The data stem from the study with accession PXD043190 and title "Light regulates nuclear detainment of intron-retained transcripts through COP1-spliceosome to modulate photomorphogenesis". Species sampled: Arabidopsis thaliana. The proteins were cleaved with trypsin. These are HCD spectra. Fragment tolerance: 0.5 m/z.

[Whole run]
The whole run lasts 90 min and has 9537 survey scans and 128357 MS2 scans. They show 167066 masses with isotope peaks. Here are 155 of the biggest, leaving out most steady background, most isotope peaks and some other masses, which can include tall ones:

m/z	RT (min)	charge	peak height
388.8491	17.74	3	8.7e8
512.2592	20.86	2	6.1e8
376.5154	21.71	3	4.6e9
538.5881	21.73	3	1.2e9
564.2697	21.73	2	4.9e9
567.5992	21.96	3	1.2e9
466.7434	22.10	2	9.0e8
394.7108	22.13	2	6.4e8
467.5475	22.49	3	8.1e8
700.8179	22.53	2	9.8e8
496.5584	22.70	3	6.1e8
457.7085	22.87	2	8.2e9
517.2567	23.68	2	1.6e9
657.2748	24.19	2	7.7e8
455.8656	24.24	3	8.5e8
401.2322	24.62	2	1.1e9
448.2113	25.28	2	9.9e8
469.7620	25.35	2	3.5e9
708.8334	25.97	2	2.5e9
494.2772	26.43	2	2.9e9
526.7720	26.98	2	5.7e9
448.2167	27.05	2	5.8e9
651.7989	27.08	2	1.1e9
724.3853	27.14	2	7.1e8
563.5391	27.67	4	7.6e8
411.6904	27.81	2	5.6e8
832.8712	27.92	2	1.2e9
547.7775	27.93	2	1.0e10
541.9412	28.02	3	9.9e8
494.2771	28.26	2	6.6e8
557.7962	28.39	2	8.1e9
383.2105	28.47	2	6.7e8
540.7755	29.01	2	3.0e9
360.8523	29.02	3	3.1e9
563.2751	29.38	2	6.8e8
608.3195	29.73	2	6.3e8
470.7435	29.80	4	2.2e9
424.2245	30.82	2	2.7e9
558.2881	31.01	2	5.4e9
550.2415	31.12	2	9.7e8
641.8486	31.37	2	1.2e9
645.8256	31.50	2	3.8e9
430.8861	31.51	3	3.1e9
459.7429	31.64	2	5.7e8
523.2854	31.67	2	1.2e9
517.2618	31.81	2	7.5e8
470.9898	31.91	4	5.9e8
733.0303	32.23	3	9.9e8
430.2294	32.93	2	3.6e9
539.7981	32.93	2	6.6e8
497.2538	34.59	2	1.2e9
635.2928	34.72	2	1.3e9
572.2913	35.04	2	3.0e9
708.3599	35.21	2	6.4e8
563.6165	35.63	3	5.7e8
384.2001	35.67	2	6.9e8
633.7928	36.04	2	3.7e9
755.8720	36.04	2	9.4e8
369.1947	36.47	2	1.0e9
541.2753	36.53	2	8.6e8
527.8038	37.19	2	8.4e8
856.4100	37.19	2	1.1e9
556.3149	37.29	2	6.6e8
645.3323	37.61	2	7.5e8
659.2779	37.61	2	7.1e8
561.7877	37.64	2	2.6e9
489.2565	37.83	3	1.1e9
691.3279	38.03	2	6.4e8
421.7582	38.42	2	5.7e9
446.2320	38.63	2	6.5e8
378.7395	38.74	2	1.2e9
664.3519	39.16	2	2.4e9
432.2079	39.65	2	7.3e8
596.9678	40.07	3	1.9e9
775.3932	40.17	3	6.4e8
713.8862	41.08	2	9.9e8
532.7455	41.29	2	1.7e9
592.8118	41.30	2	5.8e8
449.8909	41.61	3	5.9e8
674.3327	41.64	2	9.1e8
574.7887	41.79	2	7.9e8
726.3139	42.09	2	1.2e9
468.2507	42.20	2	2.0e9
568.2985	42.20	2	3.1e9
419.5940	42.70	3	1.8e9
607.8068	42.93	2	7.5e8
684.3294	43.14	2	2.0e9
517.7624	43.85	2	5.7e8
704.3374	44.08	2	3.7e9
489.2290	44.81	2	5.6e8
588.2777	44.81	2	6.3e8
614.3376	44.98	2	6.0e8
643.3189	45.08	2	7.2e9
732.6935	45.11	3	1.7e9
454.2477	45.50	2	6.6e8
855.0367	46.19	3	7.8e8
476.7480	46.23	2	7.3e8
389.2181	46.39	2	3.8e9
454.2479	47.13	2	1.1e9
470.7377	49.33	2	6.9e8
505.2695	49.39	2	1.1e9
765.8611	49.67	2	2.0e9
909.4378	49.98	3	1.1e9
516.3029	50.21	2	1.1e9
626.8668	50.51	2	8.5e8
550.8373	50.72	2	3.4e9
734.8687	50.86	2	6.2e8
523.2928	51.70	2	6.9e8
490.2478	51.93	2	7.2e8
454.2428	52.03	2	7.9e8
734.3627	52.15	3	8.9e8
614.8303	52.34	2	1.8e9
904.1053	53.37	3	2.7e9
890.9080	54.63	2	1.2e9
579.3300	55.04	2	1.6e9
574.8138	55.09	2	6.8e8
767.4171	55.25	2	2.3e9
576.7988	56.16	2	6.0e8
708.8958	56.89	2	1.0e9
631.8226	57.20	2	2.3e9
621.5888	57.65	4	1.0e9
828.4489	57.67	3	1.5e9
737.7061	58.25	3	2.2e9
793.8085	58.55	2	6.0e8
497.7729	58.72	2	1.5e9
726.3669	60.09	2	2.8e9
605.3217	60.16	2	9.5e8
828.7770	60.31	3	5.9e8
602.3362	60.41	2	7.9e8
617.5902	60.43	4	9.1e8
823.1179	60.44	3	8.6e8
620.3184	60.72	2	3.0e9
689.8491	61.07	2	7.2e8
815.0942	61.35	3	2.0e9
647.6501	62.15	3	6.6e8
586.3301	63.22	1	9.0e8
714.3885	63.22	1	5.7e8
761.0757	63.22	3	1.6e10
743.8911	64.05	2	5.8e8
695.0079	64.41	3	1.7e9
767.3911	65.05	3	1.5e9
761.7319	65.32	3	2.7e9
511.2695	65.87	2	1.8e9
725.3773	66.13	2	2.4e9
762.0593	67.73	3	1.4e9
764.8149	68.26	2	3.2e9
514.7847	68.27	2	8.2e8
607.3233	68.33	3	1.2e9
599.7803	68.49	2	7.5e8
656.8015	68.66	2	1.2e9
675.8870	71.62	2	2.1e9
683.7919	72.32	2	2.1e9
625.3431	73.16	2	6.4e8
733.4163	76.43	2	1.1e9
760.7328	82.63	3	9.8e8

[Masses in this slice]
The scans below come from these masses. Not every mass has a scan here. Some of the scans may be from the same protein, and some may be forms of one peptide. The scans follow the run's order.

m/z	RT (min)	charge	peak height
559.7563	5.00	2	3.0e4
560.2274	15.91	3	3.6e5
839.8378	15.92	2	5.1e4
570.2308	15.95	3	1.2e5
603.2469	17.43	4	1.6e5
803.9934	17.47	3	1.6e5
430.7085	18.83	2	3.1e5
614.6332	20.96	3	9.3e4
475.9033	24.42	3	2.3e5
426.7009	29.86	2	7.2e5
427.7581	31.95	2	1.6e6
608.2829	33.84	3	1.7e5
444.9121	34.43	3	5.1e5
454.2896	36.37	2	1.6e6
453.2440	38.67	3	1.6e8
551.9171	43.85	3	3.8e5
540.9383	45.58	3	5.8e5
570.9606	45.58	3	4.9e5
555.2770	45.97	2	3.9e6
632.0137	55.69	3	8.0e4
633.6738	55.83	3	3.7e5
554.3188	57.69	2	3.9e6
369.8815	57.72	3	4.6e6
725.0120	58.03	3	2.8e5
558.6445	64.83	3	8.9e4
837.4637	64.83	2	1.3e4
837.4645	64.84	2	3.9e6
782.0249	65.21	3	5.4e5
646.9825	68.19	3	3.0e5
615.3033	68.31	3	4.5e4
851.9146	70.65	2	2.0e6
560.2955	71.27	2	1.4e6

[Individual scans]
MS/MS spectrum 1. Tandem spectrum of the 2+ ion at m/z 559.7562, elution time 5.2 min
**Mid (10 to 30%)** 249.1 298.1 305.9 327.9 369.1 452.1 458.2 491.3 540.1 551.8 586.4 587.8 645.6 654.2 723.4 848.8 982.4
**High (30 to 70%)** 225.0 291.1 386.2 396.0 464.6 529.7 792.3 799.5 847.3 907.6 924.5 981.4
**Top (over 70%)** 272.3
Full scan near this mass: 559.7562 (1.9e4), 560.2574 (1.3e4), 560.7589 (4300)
Candidates, best first:
#1 HGNSHQGEPR, probable, 90%
From: Keratin, type I cytoskeletal 10 (KRT10, P13645, Homo sapiens) (or a close relative), a common contaminant
Peak labels: 272.3: y_2, 847.3: b_8, 924.5: y_8, 981.4: y_9, 396.0: b_4, 291.1: b_3-H2O, 491.3: y_9 2+, 586.4: y_5, 723.4: y_6, 458.2: y_4, 982.4: y_9 isotope

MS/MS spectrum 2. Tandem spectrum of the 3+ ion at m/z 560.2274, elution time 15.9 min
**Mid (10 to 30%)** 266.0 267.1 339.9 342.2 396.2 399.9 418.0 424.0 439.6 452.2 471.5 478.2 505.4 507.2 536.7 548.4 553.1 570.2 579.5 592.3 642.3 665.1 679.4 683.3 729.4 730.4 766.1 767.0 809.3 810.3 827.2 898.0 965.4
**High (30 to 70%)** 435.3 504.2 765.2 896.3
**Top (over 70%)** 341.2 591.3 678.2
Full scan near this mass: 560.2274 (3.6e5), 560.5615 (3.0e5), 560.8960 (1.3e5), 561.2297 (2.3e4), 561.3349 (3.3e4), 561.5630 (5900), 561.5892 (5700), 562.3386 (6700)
Candidates, best first:
#1 GEQHGSSSGSSSSYGQH, confident, 99%
From: Hornerin (HRNR, Q86YZ3, Homo sapiens), a common contaminant
Peak labels: 591.3: y_5, 678.2: y_6, 341.2: y_3, 765.2: y_7, 896.3: b_10-H2O, 504.2: y_4, 435.3: b_4-NH3, 679.4: y_6 isotope, 809.3: b_9-H2O, 592.3: y_5 isotope, 827.2: b_9, 683.3: b_7, 505.4: y_4 isotope, 452.2: b_4, 766.1: y_7 isotope, 339.9: y_6 2+

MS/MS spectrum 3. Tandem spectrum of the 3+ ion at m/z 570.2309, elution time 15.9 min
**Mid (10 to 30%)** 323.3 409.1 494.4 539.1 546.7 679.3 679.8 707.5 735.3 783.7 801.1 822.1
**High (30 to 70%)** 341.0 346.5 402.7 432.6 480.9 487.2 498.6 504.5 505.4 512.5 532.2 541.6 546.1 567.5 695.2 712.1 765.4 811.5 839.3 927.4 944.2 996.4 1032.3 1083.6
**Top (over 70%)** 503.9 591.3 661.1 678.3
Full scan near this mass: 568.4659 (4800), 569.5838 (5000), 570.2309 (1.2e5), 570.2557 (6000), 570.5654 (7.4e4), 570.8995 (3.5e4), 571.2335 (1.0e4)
Candidates, best first:
#1 SEQHGSSSGSSSSYGQH, confident, 99%
From: Hornerin (HRNR, Q86YZ3, Homo sapiens), a common contaminant
Peak labels: 678.3: y_6, 591.3: y_5, 765.4: y_7, 944.2: b_10, 504.5: y_4, 996.4: y_10, 498.6: y_15 3+ or y_10 2+, 1083.6: y_11, 341.0: y_3, 811.5: y_16 2+, 539.1: b_5, 679.3: y_6 isotope

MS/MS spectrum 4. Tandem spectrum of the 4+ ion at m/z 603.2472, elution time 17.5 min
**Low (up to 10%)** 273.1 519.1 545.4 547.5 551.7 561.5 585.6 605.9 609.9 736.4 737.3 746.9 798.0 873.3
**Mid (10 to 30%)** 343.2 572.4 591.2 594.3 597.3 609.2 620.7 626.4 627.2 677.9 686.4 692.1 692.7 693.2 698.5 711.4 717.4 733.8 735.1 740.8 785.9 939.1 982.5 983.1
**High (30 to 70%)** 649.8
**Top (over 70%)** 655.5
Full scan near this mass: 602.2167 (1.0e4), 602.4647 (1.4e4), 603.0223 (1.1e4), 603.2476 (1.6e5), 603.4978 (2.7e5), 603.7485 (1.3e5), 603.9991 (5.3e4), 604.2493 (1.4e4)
Candidates, best first:
#1 SSSGQSSGYSQHGSGSGHSSGYGQH, probable, 90%
From: Hornerin (HRNR, Q86YZ3, Homo sapiens), a common contaminant
Peak labels: 655.5: y_20 3+, 597.3: b_12 2+ or y_18 3+, 735.1: y_7, 982.5: y_20 2+, 609.2: y_13 2+, 677.9: y_14 2+, 717.4: y_7-H2O or y_22 3+, 939.1: y_19 2+

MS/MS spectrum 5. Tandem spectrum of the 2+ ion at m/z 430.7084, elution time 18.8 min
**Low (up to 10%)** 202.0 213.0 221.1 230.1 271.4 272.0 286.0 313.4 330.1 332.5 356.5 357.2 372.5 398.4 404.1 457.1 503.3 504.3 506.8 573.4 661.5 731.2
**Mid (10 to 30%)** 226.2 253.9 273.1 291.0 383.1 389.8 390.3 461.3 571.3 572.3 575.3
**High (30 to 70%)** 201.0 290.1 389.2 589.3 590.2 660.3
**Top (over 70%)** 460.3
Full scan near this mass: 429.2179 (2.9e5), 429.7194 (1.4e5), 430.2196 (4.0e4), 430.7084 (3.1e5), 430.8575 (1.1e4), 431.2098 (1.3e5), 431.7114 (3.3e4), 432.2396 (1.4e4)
Candidates, best first:
#1 EAAEAVDR, confident, 99%
From: Ubiquitin-activating enzyme E1 1 (UBA1, P93028)
Peak labels: 460.3: y_4, 589.3: y_5, 201.0: b_2, 660.3: y_6, 389.2: y_3, 290.1: y_2, 571.3: b_6, 461.3: y_4 isotope, 273.1: y_2-NH3, 383.1: b_4-H2O, 572.3: b_6 isotope, 253.9: b_3-H2O, 661.5: y_6 isotope, 272.0: b_3

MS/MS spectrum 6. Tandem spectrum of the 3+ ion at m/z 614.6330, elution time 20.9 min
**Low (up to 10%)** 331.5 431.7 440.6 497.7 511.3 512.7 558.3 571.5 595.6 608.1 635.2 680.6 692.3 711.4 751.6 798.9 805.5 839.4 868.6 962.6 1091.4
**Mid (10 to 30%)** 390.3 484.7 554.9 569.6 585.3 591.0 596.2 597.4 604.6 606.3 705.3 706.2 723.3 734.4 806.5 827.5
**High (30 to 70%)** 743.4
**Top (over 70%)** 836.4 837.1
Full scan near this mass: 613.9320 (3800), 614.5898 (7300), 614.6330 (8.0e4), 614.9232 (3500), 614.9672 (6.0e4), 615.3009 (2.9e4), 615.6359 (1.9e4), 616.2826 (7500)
Candidates, best first:
#1 AVGEKEHEGTVVESGGEK, probable, 90%
From: Uncharacterized protein At2g24330 (At2g24330, Q9ZQ34)
Peak labels: 836.4: y_16 2+, 743.4: y_14 2+, 705.3: y_7, 569.6: b_11 2+, 606.3: y_6, 827.5: y_16-H2O 2+, 597.4: b_6-NH3, 390.3: y_4, 734.4: b_7-NH3 or y_14-H2O 2+, 962.6: y_10, 440.6: b_8 2+, 839.4: b_17-H2O 2+, 558.3: y_16 3+, 798.9: y_15-H2O 2+, 1091.4: y_11, 751.6: b_7

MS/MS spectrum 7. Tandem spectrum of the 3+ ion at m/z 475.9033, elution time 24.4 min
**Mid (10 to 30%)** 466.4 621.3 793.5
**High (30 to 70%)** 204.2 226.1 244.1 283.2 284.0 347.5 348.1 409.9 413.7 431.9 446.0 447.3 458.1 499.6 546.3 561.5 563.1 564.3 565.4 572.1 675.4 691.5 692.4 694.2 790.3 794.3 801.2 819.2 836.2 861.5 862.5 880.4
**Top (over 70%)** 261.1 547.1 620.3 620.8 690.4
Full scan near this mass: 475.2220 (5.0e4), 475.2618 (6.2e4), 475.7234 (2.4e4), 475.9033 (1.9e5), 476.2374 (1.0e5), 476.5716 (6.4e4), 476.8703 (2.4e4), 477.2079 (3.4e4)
Candidates, best first:
#1 VSPGSHADEVSVNK, confident, 99%
From: Protein AE7-like 1 (AEL1, A8MR89)
Peak labels: 261.1: y_2, 620.3: y_12 2+, 572.1: y_11 2+, 283.2: b_6 2+, 880.4: b_9, 675.4: y_6, 546.3: y_5, 790.3: y_7, 861.5: y_8, 447.3: y_4

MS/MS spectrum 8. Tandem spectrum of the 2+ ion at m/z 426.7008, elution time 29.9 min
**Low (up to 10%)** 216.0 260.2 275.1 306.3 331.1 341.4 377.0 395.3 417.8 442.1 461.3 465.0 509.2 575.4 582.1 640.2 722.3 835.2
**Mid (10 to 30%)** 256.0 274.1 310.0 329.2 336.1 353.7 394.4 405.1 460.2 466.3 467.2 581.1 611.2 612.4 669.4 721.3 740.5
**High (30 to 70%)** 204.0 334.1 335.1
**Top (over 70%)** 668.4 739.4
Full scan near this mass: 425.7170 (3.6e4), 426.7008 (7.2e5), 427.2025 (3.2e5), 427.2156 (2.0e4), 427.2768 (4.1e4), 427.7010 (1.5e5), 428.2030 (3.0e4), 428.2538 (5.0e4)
Candidates, best first:
#1 LASDMMGK, confident, 99%
From: Outer envelope protein 61 (OEP61, B7ZWR6)
Peak labels: 668.4: y_6, 739.4: y_7, 335.1: y_3, 204.0: y_2, 466.3: y_4, 740.5: y_7 isotope, 669.4: y_6 isotope, 721.3: y_7-H2O, 581.1: y_5, 467.2: y_4 isotope, 722.3: y_7-H2O isotope, 417.8: precursor-H2O 2+

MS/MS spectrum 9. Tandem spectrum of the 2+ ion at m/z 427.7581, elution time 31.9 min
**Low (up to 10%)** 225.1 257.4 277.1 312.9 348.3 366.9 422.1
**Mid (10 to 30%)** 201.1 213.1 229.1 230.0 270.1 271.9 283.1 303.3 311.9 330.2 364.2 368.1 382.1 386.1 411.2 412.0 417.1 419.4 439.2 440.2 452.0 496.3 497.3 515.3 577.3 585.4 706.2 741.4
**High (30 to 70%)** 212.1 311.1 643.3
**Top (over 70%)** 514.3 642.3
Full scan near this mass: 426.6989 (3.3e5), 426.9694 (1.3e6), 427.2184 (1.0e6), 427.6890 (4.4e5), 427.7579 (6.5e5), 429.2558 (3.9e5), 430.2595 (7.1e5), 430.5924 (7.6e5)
Candidates, best first:
#1 LVGAPNVGK, confident, 99%
From: P-loop containing nucleoside triphosphate hydrolases superfamily protein (PDE318, A0A1P8AP72)
Peak labels: 642.3: y_7, 514.3: y_5, 643.3: y_7 isotope, 515.3: y_5 isotope, 213.1: b_2, 741.4: y_8, 417.1: y_4, 270.1: b_3, 585.4: y_6

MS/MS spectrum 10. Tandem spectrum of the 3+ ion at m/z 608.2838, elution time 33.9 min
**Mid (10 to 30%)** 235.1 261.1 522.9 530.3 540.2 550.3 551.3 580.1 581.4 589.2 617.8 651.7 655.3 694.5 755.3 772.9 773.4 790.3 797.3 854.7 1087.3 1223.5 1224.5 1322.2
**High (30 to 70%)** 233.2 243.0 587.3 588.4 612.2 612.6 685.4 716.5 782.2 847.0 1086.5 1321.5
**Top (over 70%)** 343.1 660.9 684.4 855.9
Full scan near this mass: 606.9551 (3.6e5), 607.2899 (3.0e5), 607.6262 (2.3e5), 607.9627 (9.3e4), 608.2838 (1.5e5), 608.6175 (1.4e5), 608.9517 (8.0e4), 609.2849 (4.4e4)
Candidates, best first:
#1 LFNQPHSNTEDYTTR, probable, 85%
From: Ephrin type-B receptor (At5g11700, F4JXY6)
Peak labels: 660.9: y_11 2+, 855.9: y_14 2+, 1086.5: y_9, 233.2: a_2, 782.2: y_13 2+, 612.6: y_10 2+, 243.0: b_2-H2O, 540.2: y_4, 261.1: b_2, 655.3: y_5, 772.9: y_13-H2O 2+, 1223.5: y_10, 1087.3: y_9 isotope, 651.7: y_11-H2O 2+

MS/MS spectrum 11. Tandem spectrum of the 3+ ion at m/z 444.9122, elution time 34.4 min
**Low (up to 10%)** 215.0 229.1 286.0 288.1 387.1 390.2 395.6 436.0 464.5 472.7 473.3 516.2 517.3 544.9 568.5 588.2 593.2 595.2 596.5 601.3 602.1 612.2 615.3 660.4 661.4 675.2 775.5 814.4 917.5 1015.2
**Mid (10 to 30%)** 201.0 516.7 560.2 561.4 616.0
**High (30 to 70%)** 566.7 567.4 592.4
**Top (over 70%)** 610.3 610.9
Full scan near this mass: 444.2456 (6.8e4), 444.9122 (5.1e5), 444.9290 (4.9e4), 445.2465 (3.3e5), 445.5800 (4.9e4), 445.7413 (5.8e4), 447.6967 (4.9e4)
Candidates, best first:
#1 LSTSIRDGLSQR, confident, 99%
From: PRA1 family protein B1 (PRA1B1, Q9LYN0)
Peak labels: 610.3: y_11 2+, 566.7: y_10 2+, 201.0: b_2, 560.2: y_5, 516.7: y_9 2+, 601.3: y_11-H2O 2+, 675.2: y_6, 472.7: y_8 2+ or b_9 2+, 387.1: b_7 2+, 390.2: y_3, 814.4: y_7-NH3, 286.0: y_2-NH3

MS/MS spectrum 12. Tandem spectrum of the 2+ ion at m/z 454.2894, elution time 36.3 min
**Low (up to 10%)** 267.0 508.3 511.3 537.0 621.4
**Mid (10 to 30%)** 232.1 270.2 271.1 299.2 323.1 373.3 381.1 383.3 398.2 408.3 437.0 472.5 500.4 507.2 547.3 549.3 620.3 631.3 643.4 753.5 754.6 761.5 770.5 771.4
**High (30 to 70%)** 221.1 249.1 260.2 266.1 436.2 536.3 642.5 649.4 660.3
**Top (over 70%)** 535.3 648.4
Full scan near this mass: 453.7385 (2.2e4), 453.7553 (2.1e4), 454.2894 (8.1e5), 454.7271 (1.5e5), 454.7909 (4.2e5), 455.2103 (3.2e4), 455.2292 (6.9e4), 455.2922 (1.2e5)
Candidates, best first:
#1 HQGIVLLK, confident, 99%
From: Beta-D-xylosidase 1 (BXL1, Q9FGY1)
Peak labels: 535.3: b_5, 648.4: b_6, 436.2: b_4, 266.1: b_2, 260.2: y_2, 249.1: b_2-NH3, 536.3: b_5 isotope, 649.4: b_6 isotope, 642.5: y_6, 770.5: y_7, 753.5: y_7-NH3, 373.3: y_3, 643.4: y_6 isotope, 761.5: b_7, 472.5: y_4, 771.4: y_7 isotope, 323.1: b_3, 631.3: b_6-NH3, 754.6: y_7-NH3 isotope

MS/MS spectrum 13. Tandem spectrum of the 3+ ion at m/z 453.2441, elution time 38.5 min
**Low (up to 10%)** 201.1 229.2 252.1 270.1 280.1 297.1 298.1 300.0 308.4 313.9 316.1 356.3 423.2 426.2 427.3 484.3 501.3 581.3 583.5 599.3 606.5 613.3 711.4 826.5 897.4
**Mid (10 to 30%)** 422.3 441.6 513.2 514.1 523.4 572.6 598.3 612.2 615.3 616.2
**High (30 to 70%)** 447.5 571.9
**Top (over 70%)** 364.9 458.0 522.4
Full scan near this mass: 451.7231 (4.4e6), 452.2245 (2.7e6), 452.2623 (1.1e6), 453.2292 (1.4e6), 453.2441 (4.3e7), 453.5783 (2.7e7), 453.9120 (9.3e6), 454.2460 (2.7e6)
Candidates, best first:
#1 QSVEADINGLRR, confident, 99%
From: Keratin, type I cytoskeletal 10 (KRT10, P13645, Homo sapiens) (or a close relative), a common contaminant
Peak labels: 364.9: y_6 2+, 522.4: y_9 2+, 458.0: y_8 2+ or b_9 2+, 447.5: precursor-H2O 3+, 571.9: y_10 2+, 513.2: y_9-H2O 2+, 615.3: y_5, 598.3: y_5-NH3, 422.3: y_7 2+, 612.2: b_6-H2O, 308.4: y_5 2+, 484.3: y_4-NH3, 599.3: y_5-NH3 isotope, 298.1: b_3-NH3, 613.3: b_6-H2O isotope, 297.1: b_3-H2O, 711.4: y_6-NH3, 826.5: y_7-NH3, 501.3: y_4, 583.5: b_11-H2O 2+

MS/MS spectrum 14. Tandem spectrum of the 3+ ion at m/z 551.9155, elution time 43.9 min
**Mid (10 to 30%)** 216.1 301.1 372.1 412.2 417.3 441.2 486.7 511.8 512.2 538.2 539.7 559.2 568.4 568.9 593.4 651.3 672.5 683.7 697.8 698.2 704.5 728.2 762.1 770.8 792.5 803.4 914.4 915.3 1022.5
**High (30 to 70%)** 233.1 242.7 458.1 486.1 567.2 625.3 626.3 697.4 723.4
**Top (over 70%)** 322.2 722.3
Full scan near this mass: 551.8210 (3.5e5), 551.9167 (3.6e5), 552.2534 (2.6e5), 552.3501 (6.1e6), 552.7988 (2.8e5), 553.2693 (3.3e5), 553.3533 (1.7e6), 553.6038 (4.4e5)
Candidates, best first:
#1 EMGWQGKDPSTDFR, probable, 90%
From: hypothetical protein (AT9943_LOCUS14112, A0A7G2EWG0)
Peak labels: 722.3: y_6, 322.2: y_2, 625.3: y_5, 233.1: a_2, 723.4: y_6 isotope, 697.4: y_12 2+, 559.2: b_10 2+, 914.4: b_8-H2O, 1022.5: y_9, 538.2: y_4, 511.8: y_9 2+

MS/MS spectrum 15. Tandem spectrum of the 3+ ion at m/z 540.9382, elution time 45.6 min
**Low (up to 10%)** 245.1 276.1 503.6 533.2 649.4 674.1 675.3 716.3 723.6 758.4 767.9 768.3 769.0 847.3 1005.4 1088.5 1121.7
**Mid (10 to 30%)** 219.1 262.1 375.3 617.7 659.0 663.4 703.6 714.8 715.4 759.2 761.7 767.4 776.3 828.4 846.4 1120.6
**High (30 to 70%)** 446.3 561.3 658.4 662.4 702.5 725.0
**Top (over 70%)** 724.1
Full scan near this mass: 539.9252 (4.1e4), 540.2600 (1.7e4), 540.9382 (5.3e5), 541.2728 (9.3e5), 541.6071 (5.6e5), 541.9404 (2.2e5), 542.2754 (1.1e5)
Candidates, best first:
#1 SSMARPESLTDALSR, confident, 99%
From: PRA1 family protein B1 (PRA1B1, Q9LYN0)
Peak labels: 724.1: y_13 2+ or b_14 2+, 561.3: y_5, 662.4: y_6, 446.3: y_4, 658.4: y_12 2+, 262.1: y_2, 846.4: b_8, 767.4: y_14 2+, 375.3: y_3, 714.8: b_14-H2O 2+ or y_13-H2O 2+, 759.2: b_7 or y_14-NH3 2+, 663.4: y_6 isotope, 828.4: b_8-H2O, 847.3: b_8 isotope, 1088.5: y_10, 533.2: b_5, 649.4: y_12-H2O 2+, 245.1: y_2-NH3

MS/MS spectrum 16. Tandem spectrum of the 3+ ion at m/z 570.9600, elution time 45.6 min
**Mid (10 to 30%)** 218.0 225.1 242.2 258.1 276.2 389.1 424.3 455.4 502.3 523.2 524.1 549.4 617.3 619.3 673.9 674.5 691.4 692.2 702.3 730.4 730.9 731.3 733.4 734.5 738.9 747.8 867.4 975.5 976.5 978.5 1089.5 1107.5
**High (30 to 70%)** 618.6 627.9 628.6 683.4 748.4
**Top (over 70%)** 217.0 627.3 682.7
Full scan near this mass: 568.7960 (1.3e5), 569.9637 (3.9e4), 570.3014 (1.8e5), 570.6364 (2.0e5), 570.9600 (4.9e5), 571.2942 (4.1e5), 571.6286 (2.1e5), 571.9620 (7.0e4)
Candidates, best first:
#1 SELQGTNNHLDLLEK, confident, 99%
From: Pyridine nucleotide-disulfide oxidoreductase domain-containing protein 2 (AT9943_LOCUS21735, A0A7G2FJC2)
Peak labels: 217.0: b_2, 627.3: y_11 2+, 748.4: y_13 2+, 276.2: y_2, 730.4: y_6, 738.9: y_13-H2O 2+, 691.4: y_12 2+, 867.4: y_7, 617.3: y_5, 258.1: y_2-H2O or b_5 2+, 502.3: y_4, 389.1: y_3

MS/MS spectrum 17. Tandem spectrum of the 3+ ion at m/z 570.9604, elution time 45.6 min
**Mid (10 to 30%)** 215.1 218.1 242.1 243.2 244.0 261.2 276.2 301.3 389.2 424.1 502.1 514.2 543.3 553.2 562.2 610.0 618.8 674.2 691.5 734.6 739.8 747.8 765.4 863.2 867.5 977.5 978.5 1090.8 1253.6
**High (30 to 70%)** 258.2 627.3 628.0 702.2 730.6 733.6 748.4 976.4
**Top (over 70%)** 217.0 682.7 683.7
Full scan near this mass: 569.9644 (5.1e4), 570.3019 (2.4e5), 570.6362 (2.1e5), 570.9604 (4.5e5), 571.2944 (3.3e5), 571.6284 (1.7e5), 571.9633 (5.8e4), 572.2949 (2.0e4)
Same precursor as scan 16 and at about the same time. The peaks in common include that scan's y_2, y_3, y_4, y_6, y_7, y_11 2+, y_12 2+ and y_13 2+.
Candidates, best first:
#1 SELQGTNNHLDLLEK, confident, 99%
From: Pyridine nucleotide-disulfide oxidoreductase domain-containing protein 2 (AT9943_LOCUS21735, A0A7G2FJC2)
Peak labels: 217.0: b_2, 627.3: y_11 2+, 748.4: y_13 2+, 730.6: y_6, 258.2: b_5 2+ or y_2-H2O, 502.1: y_4, 691.5: y_12 2+, 1253.6: y_11, 276.2: y_2, 867.5: y_7, 389.2: y_3

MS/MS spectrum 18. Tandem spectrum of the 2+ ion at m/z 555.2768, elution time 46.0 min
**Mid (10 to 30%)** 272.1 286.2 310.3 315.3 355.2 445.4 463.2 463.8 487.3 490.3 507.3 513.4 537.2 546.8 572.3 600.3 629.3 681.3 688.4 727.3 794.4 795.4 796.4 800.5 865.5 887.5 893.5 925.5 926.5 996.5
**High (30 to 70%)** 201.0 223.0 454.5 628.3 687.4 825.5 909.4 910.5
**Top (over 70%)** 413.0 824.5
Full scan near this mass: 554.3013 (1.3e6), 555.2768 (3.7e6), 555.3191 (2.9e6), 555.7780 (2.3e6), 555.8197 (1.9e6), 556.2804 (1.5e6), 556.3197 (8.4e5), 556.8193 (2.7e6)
Candidates, best first:
#1 SLNKEDLSGF, confident, 99%
From: Ubiquitin-activating enzyme E1 1 (UBA1, P93028)
Peak labels: 223.0: y_2, 909.4: y_8, 201.0: b_2, 687.4: b_6, 910.5: y_8 isotope, 800.5: b_7, 572.3: b_5, 315.3: b_3, 887.5: b_8, 688.4: b_6 isotope, 310.3: y_3

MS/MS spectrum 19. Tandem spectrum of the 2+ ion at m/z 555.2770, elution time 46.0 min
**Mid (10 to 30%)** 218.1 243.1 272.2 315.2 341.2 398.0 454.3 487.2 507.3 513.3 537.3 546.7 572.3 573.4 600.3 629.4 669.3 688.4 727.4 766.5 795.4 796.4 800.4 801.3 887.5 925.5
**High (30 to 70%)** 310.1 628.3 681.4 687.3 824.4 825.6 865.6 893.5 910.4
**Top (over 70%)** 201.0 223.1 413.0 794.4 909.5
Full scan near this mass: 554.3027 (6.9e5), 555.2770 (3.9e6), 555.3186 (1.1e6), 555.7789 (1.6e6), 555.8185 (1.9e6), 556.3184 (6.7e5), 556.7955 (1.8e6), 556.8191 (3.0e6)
The same precursor as scan 18 and at about the same time. Shared peaks include scan 18's b_3, b_5, b_6, b_7, b_8, y_2, y_3 and y_8.
Candidates, best first:
#1 SLNKEDLSGF, confident, 99%
From: Ubiquitin-activating enzyme E1 1 (UBA1, P93028)
Peak labels: 223.1: y_2, 909.5: y_8, 201.0: b_2, 687.3: b_6, 910.4: y_8 isotope, 310.1: y_3, 795.4: y_7, 688.4: b_6 isotope, 800.4: b_7, 887.5: b_8, 572.3: b_5, 315.2: b_3, 669.3: b_6-H2O

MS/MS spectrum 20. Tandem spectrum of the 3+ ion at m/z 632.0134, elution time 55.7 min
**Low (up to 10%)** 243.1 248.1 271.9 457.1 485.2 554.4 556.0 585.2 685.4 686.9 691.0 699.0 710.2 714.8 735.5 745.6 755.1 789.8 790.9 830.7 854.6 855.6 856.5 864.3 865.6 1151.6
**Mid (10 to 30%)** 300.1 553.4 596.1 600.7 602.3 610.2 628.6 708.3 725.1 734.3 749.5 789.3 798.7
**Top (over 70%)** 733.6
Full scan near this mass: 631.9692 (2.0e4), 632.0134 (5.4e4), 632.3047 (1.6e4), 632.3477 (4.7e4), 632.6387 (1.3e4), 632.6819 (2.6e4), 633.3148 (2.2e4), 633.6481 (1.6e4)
Candidates, best first:
#1 GELEPIADRPVDIQLTK, confident, 99%
From: SAC3 family protein B (SAC3B, F4JAU2)
Peak labels: 733.6: y_13 2+, 628.6: y_11 2+, 602.3: y_5, 300.1: b_3, 789.3: y_14-H2O 2+ or y_14-NH3 2+, 854.6: y_15 2+, 248.1: y_2, 865.6: b_16-H2O 2+, 710.2: b_7

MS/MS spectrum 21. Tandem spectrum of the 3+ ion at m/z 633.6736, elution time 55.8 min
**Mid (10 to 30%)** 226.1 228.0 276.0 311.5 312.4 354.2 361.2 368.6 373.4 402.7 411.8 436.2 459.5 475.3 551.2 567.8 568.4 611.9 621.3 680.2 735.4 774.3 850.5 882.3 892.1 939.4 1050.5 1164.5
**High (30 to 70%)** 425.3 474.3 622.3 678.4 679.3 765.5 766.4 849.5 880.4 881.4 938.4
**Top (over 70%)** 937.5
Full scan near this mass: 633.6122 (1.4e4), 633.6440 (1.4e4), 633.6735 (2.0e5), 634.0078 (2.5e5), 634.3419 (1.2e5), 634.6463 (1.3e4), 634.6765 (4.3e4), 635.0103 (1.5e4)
Candidates, best first:
#1 DKGLHAINLGDSGFTVVR, confident, 99%
From: Probable protein phosphatase 2C 80 (At5g66720, Q9LVQ8)
Peak labels: 937.5: y_9, 678.4: y_6, 765.5: y_7, 938.4: y_9 isotope, 425.3: b_8 2+, 474.3: y_4, 880.4: y_8, 622.3: b_6, 849.5: b_8, 766.4: y_7 isotope, 881.4: y_8 isotope, 679.3: y_6 isotope, 311.5: y_5 2+ or b_6 2+, 373.4: y_3, 621.3: y_5, 1050.5: y_10, 735.4: b_7, 226.1: b_2-H2O, 850.5: b_8 isotope, 276.0: b_5 2+, 368.6: b_7 2+, 551.2: b_5, 1164.5: y_11, 567.8: b_11 2+

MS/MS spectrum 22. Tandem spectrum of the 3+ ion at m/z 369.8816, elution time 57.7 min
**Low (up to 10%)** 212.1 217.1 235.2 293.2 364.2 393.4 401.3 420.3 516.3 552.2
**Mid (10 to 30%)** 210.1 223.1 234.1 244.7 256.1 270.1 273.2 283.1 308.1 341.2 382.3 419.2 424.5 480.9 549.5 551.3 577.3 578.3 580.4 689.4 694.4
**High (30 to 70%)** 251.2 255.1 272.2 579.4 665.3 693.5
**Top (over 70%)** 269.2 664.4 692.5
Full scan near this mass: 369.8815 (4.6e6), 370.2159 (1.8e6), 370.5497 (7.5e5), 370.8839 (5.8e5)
Candidates, best first:
#1 FDRPPLLHL, confident, 98%
From: Ubiquitin-activating enzyme E1 1 (UBA1, P93028) (or a close relative)
Peak labels: 269.2: y_2, 251.2: y_2-H2O, 419.2: b_3, 480.9: y_8 2+, 689.4: y_6, 382.3: y_3, 210.1: b_3 2+, 516.3: b_4

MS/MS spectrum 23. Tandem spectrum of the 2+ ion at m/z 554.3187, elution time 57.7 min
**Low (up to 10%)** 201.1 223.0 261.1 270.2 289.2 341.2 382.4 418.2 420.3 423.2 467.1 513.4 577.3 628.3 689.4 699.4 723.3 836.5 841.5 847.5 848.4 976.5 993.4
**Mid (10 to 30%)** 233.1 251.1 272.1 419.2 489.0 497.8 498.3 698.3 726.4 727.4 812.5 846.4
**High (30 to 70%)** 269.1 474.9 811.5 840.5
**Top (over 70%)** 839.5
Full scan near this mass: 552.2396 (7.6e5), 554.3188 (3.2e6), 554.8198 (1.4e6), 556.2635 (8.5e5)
The same neutral mass as scan 22, at another charge and at about the same time. The peaks in common include that scan's b_3, y_2, y_3 and y_6.
Candidates, best first:
#1 FDRPPLLHL, confident, 99%
From: Ubiquitin-activating enzyme E1 1 (UBA1, P93028) (or a close relative)
Peak labels: 839.5: b_7, 840.5: b_7 isotope, 269.1: y_2, 726.4: b_6, 489.0: b_8 2+, 419.2: b_3, 251.1: y_2-H2O, 727.4: b_6 isotope, 498.3: b_4-H2O, 698.3: a_6, 689.4: y_6, 423.2: y_7 2+, 420.3: b_3 isotope, 382.4: y_3, 976.5: b_8

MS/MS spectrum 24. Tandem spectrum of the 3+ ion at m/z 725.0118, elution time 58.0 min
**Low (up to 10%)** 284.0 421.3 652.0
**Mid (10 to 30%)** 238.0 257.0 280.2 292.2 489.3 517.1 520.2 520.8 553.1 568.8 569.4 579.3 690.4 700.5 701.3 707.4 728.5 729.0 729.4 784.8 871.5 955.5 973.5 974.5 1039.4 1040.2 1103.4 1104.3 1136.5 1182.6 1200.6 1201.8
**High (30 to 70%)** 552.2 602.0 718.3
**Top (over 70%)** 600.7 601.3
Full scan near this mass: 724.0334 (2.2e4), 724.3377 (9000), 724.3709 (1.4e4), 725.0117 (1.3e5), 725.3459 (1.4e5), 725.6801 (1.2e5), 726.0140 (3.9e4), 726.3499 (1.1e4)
Candidates, best first:
#1 SGFEPSIPSAPPADLQEQM(ox)R, probable, 90%
From: Outer envelope protein 61 (OEP61, B7ZWR6)
Peak labels: 600.7: y_10 2+, 552.2: y_9 2+, 718.3: b_7, 728.5: y_13 2+, 707.4: y_5, 1103.4: y_9, 973.5: b_10, 292.2: b_3, 579.3: y_4, 1200.6: y_10, 784.8: y_14 2+, 974.5: b_10 isotope, 421.3: b_4

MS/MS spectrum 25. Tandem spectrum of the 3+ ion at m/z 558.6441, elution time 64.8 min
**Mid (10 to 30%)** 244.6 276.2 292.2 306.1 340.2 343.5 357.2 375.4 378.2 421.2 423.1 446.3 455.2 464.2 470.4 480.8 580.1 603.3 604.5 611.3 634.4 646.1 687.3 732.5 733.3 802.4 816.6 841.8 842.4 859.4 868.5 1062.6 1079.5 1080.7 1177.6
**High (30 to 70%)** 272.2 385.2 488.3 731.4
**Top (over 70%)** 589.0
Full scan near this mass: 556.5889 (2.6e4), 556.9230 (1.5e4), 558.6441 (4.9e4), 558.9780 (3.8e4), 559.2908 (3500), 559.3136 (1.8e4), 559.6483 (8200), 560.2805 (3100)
Candidates, best first:
#1 TGLLLPGYQQDLVTR, confident, 99%
From: Beta-D-xylosidase 1 (BXL1, Q9FGY1)
Peak labels: 589.0: y_10 2+, 272.2: b_3, 731.4: y_6, 385.2: b_4, 488.3: y_4, 603.3: y_5, 421.2: y_7-H2O 2+, 842.4: y_7-NH3, 276.2: y_2, 732.5: y_6 isotope, 859.4: y_7, 1079.5: y_9, 375.4: y_3, 357.2: y_3-H2O or a_4, 244.6: y_4 2+

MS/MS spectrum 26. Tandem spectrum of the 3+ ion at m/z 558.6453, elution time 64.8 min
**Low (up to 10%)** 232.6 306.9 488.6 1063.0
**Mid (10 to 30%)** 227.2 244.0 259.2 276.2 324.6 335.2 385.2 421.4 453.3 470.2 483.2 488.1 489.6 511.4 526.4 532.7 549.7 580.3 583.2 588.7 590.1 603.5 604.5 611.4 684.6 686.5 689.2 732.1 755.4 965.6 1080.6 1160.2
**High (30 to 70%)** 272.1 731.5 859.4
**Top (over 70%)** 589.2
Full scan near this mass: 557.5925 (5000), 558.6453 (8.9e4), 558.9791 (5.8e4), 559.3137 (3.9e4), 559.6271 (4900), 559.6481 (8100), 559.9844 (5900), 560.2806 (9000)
Same precursor as scan 25 and at about the same time. Recurring here: that scan's b_3, b_4, y_2, y_5, y_6, y_7 and y_10 2+.
Candidates, best first:
#1 TGLLLPGYQQDLVTR, confident, 99%
From: Beta-D-xylosidase 1 (BXL1, Q9FGY1)
Peak labels: 589.2: y_10 2+, 859.4: y_7, 731.5: y_6, 272.1: b_3, 276.2: y_2, 603.5: y_5, 385.2: b_4, 470.2: y_4-H2O or a_5, 421.4: y_7-H2O 2+

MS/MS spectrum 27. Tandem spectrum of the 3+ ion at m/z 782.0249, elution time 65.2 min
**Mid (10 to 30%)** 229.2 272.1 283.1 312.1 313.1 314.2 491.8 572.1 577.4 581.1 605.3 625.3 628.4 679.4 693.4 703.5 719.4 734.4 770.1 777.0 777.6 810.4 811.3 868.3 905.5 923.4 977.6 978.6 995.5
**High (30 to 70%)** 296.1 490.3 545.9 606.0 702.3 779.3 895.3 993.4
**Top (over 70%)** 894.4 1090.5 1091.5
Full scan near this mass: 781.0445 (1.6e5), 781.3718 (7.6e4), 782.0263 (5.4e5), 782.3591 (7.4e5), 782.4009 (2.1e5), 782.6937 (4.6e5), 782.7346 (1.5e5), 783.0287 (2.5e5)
Candidates, best first:
#1 YFDSVESLPSEPVDSSDFAPR, probable, 90%
From: Ubiquitin-activating enzyme E1 1 (UBA1, P93028)
Peak labels: 894.4: y_8, 1090.5: y_10, 895.3: y_8 isotope, 779.3: y_7, 545.9: y_10 2+, 993.4: y_9, 490.3: y_4, 702.3: y_13 2+, 605.3: y_5, 923.4: b_8-H2O, 693.4: y_13-H2O 2+, 283.1: a_2, 272.1: y_2

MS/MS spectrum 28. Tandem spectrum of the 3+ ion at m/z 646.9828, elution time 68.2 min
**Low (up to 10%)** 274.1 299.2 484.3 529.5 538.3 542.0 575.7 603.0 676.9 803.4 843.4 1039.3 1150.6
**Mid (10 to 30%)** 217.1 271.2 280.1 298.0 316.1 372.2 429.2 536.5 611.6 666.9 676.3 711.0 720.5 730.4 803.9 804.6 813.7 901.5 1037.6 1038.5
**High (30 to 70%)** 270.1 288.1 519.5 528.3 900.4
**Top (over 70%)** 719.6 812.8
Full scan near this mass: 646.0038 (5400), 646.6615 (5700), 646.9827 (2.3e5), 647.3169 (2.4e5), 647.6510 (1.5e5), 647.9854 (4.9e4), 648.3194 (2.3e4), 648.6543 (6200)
Candidates, best first:
#1 EWWSEALHGISDVGPGAK, confident, 99%
From: Beta-D-xylosidase 1 (BXL1, Q9FGY1)
Peak labels: 719.6: y_15 2+, 812.8: y_16 2+, 519.5: y_11 2+, 288.1: a_2, 900.4: y_10, 528.3: y_6, 730.4: y_8, 611.6: y_13 2+, 1037.6: y_11, 429.2: y_5, 901.5: y_10 isotope, 372.2: y_4, 1038.5: y_11 isotope, 298.0: b_2-H2O, 316.1: b_2, 676.3: y_14 2+, 666.9: y_14-H2O 2+, 542.0: y_16 3+, 803.4: y_16-H2O 2+, 843.4: y_9, 575.7: y_12 2+, 529.5: y_6 isotope, 484.3: b_3-H2O, 603.0: y_13-NH3 2+, 1150.6: y_12

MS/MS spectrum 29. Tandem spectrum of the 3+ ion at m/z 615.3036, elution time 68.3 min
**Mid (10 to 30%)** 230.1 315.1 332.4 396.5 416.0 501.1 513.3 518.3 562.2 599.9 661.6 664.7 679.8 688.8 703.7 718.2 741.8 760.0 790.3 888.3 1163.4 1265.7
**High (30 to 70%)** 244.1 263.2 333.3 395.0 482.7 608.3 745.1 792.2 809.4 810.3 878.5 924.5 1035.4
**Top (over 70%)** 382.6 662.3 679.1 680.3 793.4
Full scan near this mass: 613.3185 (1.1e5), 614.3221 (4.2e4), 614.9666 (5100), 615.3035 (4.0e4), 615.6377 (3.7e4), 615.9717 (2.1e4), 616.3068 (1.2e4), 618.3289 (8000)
Candidates, best first:
#1 AGNIHDALQDFTIDWK, confident, 99%
From: Nuclear pore complex protein NUP96 (NUP96, Q8LLD0)
Peak labels: 662.3: y_5, 679.1: b_7, 333.3: y_2, 924.5: y_7, 809.4: y_6, 792.2: b_8, 1035.4: b_10, 745.1: y_12 2+, 608.3: b_6, 315.1: y_2-H2O, 396.5: b_8 2+ or y_6-H2O 2+, 518.3: b_10 2+

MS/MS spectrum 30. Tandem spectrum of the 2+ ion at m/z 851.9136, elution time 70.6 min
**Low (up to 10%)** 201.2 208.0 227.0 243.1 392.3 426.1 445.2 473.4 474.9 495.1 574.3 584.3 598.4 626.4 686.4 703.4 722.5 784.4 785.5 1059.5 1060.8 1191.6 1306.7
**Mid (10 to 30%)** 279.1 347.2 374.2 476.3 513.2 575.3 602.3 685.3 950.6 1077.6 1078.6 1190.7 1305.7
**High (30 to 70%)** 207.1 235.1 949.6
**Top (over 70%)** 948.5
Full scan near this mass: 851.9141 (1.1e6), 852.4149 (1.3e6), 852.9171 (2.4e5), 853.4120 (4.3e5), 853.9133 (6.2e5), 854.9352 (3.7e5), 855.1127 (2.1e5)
Candidates, best first:
#1 SFYDLEPEFVETVK, confident, 99%
From: Flavonol 7-O-rhamnosyltransferase (UGT89C1, Q9LNE6)
Peak labels: 948.5: y_8, 949.6: y_8 isotope, 207.1: a_2, 235.1: b_2, 1077.6: y_9, 513.2: b_4, 476.3: y_4, 1078.6: y_9 isotope, 1305.7: y_11, 575.3: y_5, 1190.7: y_10, 347.2: y_3, 722.5: y_6, 1306.7: y_11 isotope, 1059.5: y_9-H2O, 495.1: b_4-H2O, 1191.6: y_10 isotope, 598.4: a_5, 626.4: b_5, 426.1: y_7 2+, 474.9: y_8 2+

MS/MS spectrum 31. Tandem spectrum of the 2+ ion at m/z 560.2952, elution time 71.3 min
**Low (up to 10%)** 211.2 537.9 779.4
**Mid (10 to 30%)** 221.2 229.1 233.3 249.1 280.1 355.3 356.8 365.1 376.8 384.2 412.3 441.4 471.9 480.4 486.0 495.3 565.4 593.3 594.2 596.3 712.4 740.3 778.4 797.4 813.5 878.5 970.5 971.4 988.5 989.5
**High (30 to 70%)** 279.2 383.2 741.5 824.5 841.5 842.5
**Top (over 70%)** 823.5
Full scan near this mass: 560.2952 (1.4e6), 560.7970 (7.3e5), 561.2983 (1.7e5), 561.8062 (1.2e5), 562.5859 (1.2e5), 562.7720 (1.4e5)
Candidates, best first:
#1 ASSHPLFTFL, possible, 50%
#2 ASSHPLFTFI, possible, 50%
From: UDP-glycosyltransferase 76C5 (UGT76C5, Q9FI97) (or a close relative)
Peak labels, assuming the first: 823.5: b_8-H2O, 279.2: y_2, 383.2: b_4, 841.5: b_8, 824.5: b_8-H2O isotope, 842.5: b_8 isotope, 740.3: b_7, 970.5: b_9-H2O, 988.5: b_9, 593.3: b_6, 712.4: a_7, 989.5: b_9 isotope, 365.1: b_4-H2O, 813.5: a_8, 384.2: b_4 isotope, 971.4: b_9-H2O isotope

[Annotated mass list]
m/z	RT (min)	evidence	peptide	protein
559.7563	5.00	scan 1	HGNSHQGEPR	KRT10 of Homo sapiens (or a close relative), a contaminant
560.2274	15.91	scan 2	GEQHGSSSGSSSSYGQH	HRNR of Homo sapiens, a contaminant
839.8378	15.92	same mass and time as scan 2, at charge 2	GEQHGSSSGSSSSYGQH	HRNR of Homo sapiens, a contaminant
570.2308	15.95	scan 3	SEQHGSSSGSSSSYGQH	HRNR of Homo sapiens, a contaminant
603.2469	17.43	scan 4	SSSGQSSGYSQHGSGSGHSSGYGQH	HRNR of Homo sapiens, a contaminant
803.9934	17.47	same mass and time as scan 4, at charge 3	SSSGQSSGYSQHGSGSGHSSGYGQH	HRNR of Homo sapiens, a contaminant
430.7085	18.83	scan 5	EAAEAVDR	UBA1
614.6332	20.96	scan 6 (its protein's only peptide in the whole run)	AVGEKEHEGTVVESGGEK	At2g24330 (rests on one peptide)
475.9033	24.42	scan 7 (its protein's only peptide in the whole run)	VSPGSHADEVSVNK	AEL1 (rests on one peptide)
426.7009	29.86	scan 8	LASDMMGK	OEP61
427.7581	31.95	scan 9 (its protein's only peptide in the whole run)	LVGAPNVGK	PDE318 (rests on one peptide)
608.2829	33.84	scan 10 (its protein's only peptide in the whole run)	LFNQPHSNTEDYTTR	Ephrin type-B receptor (F4JXY6) (rests on one peptide)
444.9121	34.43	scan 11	LSTSIRDGLSQR	PRA1B1
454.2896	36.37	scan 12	HQGIVLLK	BXL1
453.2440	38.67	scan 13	QSVEADINGLRR	KRT10 of Homo sapiens (or a close relative), a contaminant
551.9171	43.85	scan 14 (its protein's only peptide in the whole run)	EMGWQGKDPSTDFR	hypothetical protein (A0A7G2EWG0) (rests on one peptide)
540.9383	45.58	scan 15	SSMARPESLTDALSR	PRA1B1
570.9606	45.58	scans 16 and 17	SELQGTNNHLDLLEK	Pyridine nucleotide-disulfide oxidoreductase domain-containing protein 2 (A0A7G2FJC2)
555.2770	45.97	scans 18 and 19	SLNKEDLSGF	UBA1
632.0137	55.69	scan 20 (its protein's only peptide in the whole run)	GELEPIADRPVDIQLTK	SAC3B (rests on one peptide)
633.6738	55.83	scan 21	DKGLHAINLGDSGFTVVR	At5g66720
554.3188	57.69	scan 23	FDRPPLLHL	UBA1 (or a close relative)
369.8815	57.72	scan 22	FDRPPLLHL	UBA1 (or a close relative)
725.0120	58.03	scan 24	SGFEPSIPSAPPADLQEQM(ox)R	OEP61
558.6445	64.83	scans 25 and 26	TGLLLPGYQQDLVTR	BXL1
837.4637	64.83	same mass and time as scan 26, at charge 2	TGLLLPGYQQDLVTR	BXL1
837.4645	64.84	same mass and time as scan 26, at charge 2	TGLLLPGYQQDLVTR	BXL1
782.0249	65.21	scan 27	YFDSVESLPSEPVDSSDFAPR	UBA1
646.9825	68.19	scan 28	EWWSEALHGISDVGPGAK	BXL1
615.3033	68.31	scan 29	AGNIHDALQDFTIDWK	NUP96
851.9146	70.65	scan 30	SFYDLEPEFVETVK	UGT89C1
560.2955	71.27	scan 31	ASSHPLFTFL (I or L uncertain)	UGT76C5 (or a close relative)

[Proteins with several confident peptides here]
- Scans 1 and 13: 2 peptides of Keratin, type I cytoskeletal 10 (KRT10, P13645, Homo sapiens), a common contaminant. These scans cover residues 185-194 and 246-257 of its 584 residues.
- Scans 2, 3 and 4: 3 peptides of Hornerin (HRNR, Q86YZ3, Homo sapiens), a common contaminant. These scans cover residues 236-260, 970-986 and 1910-1926 of its 2850 residues.
- Scans 5, 18, 19, 22, 23 and 27: 4 peptides of Ubiquitin-activating enzyme E1 1 (UBA1, P93028). These scans cover residues 173-182, 350-358, 451-471 and 814-821 of its 1080 residues. 1 of the peptides could also come from a close relative.
- Scans 8 and 24: 2 peptides of Outer envelope protein 61 (OEP61, B7ZWR6). These scans cover residues 368-375 and 429-448 of its 554 residues.
- Scans 11 and 15: 2 peptides of PRA1 family protein B1 (PRA1B1, Q9LYN0). These scans cover residues 33-44 and 54-68 of its 209 residues.
- Scans 12, 25, 26 and 28: 3 peptides of Beta-D-xylosidase 1 (BXL1, Q9FGY1). These scans cover residues 92-109, 397-404 and 505-519 of its 774 residues.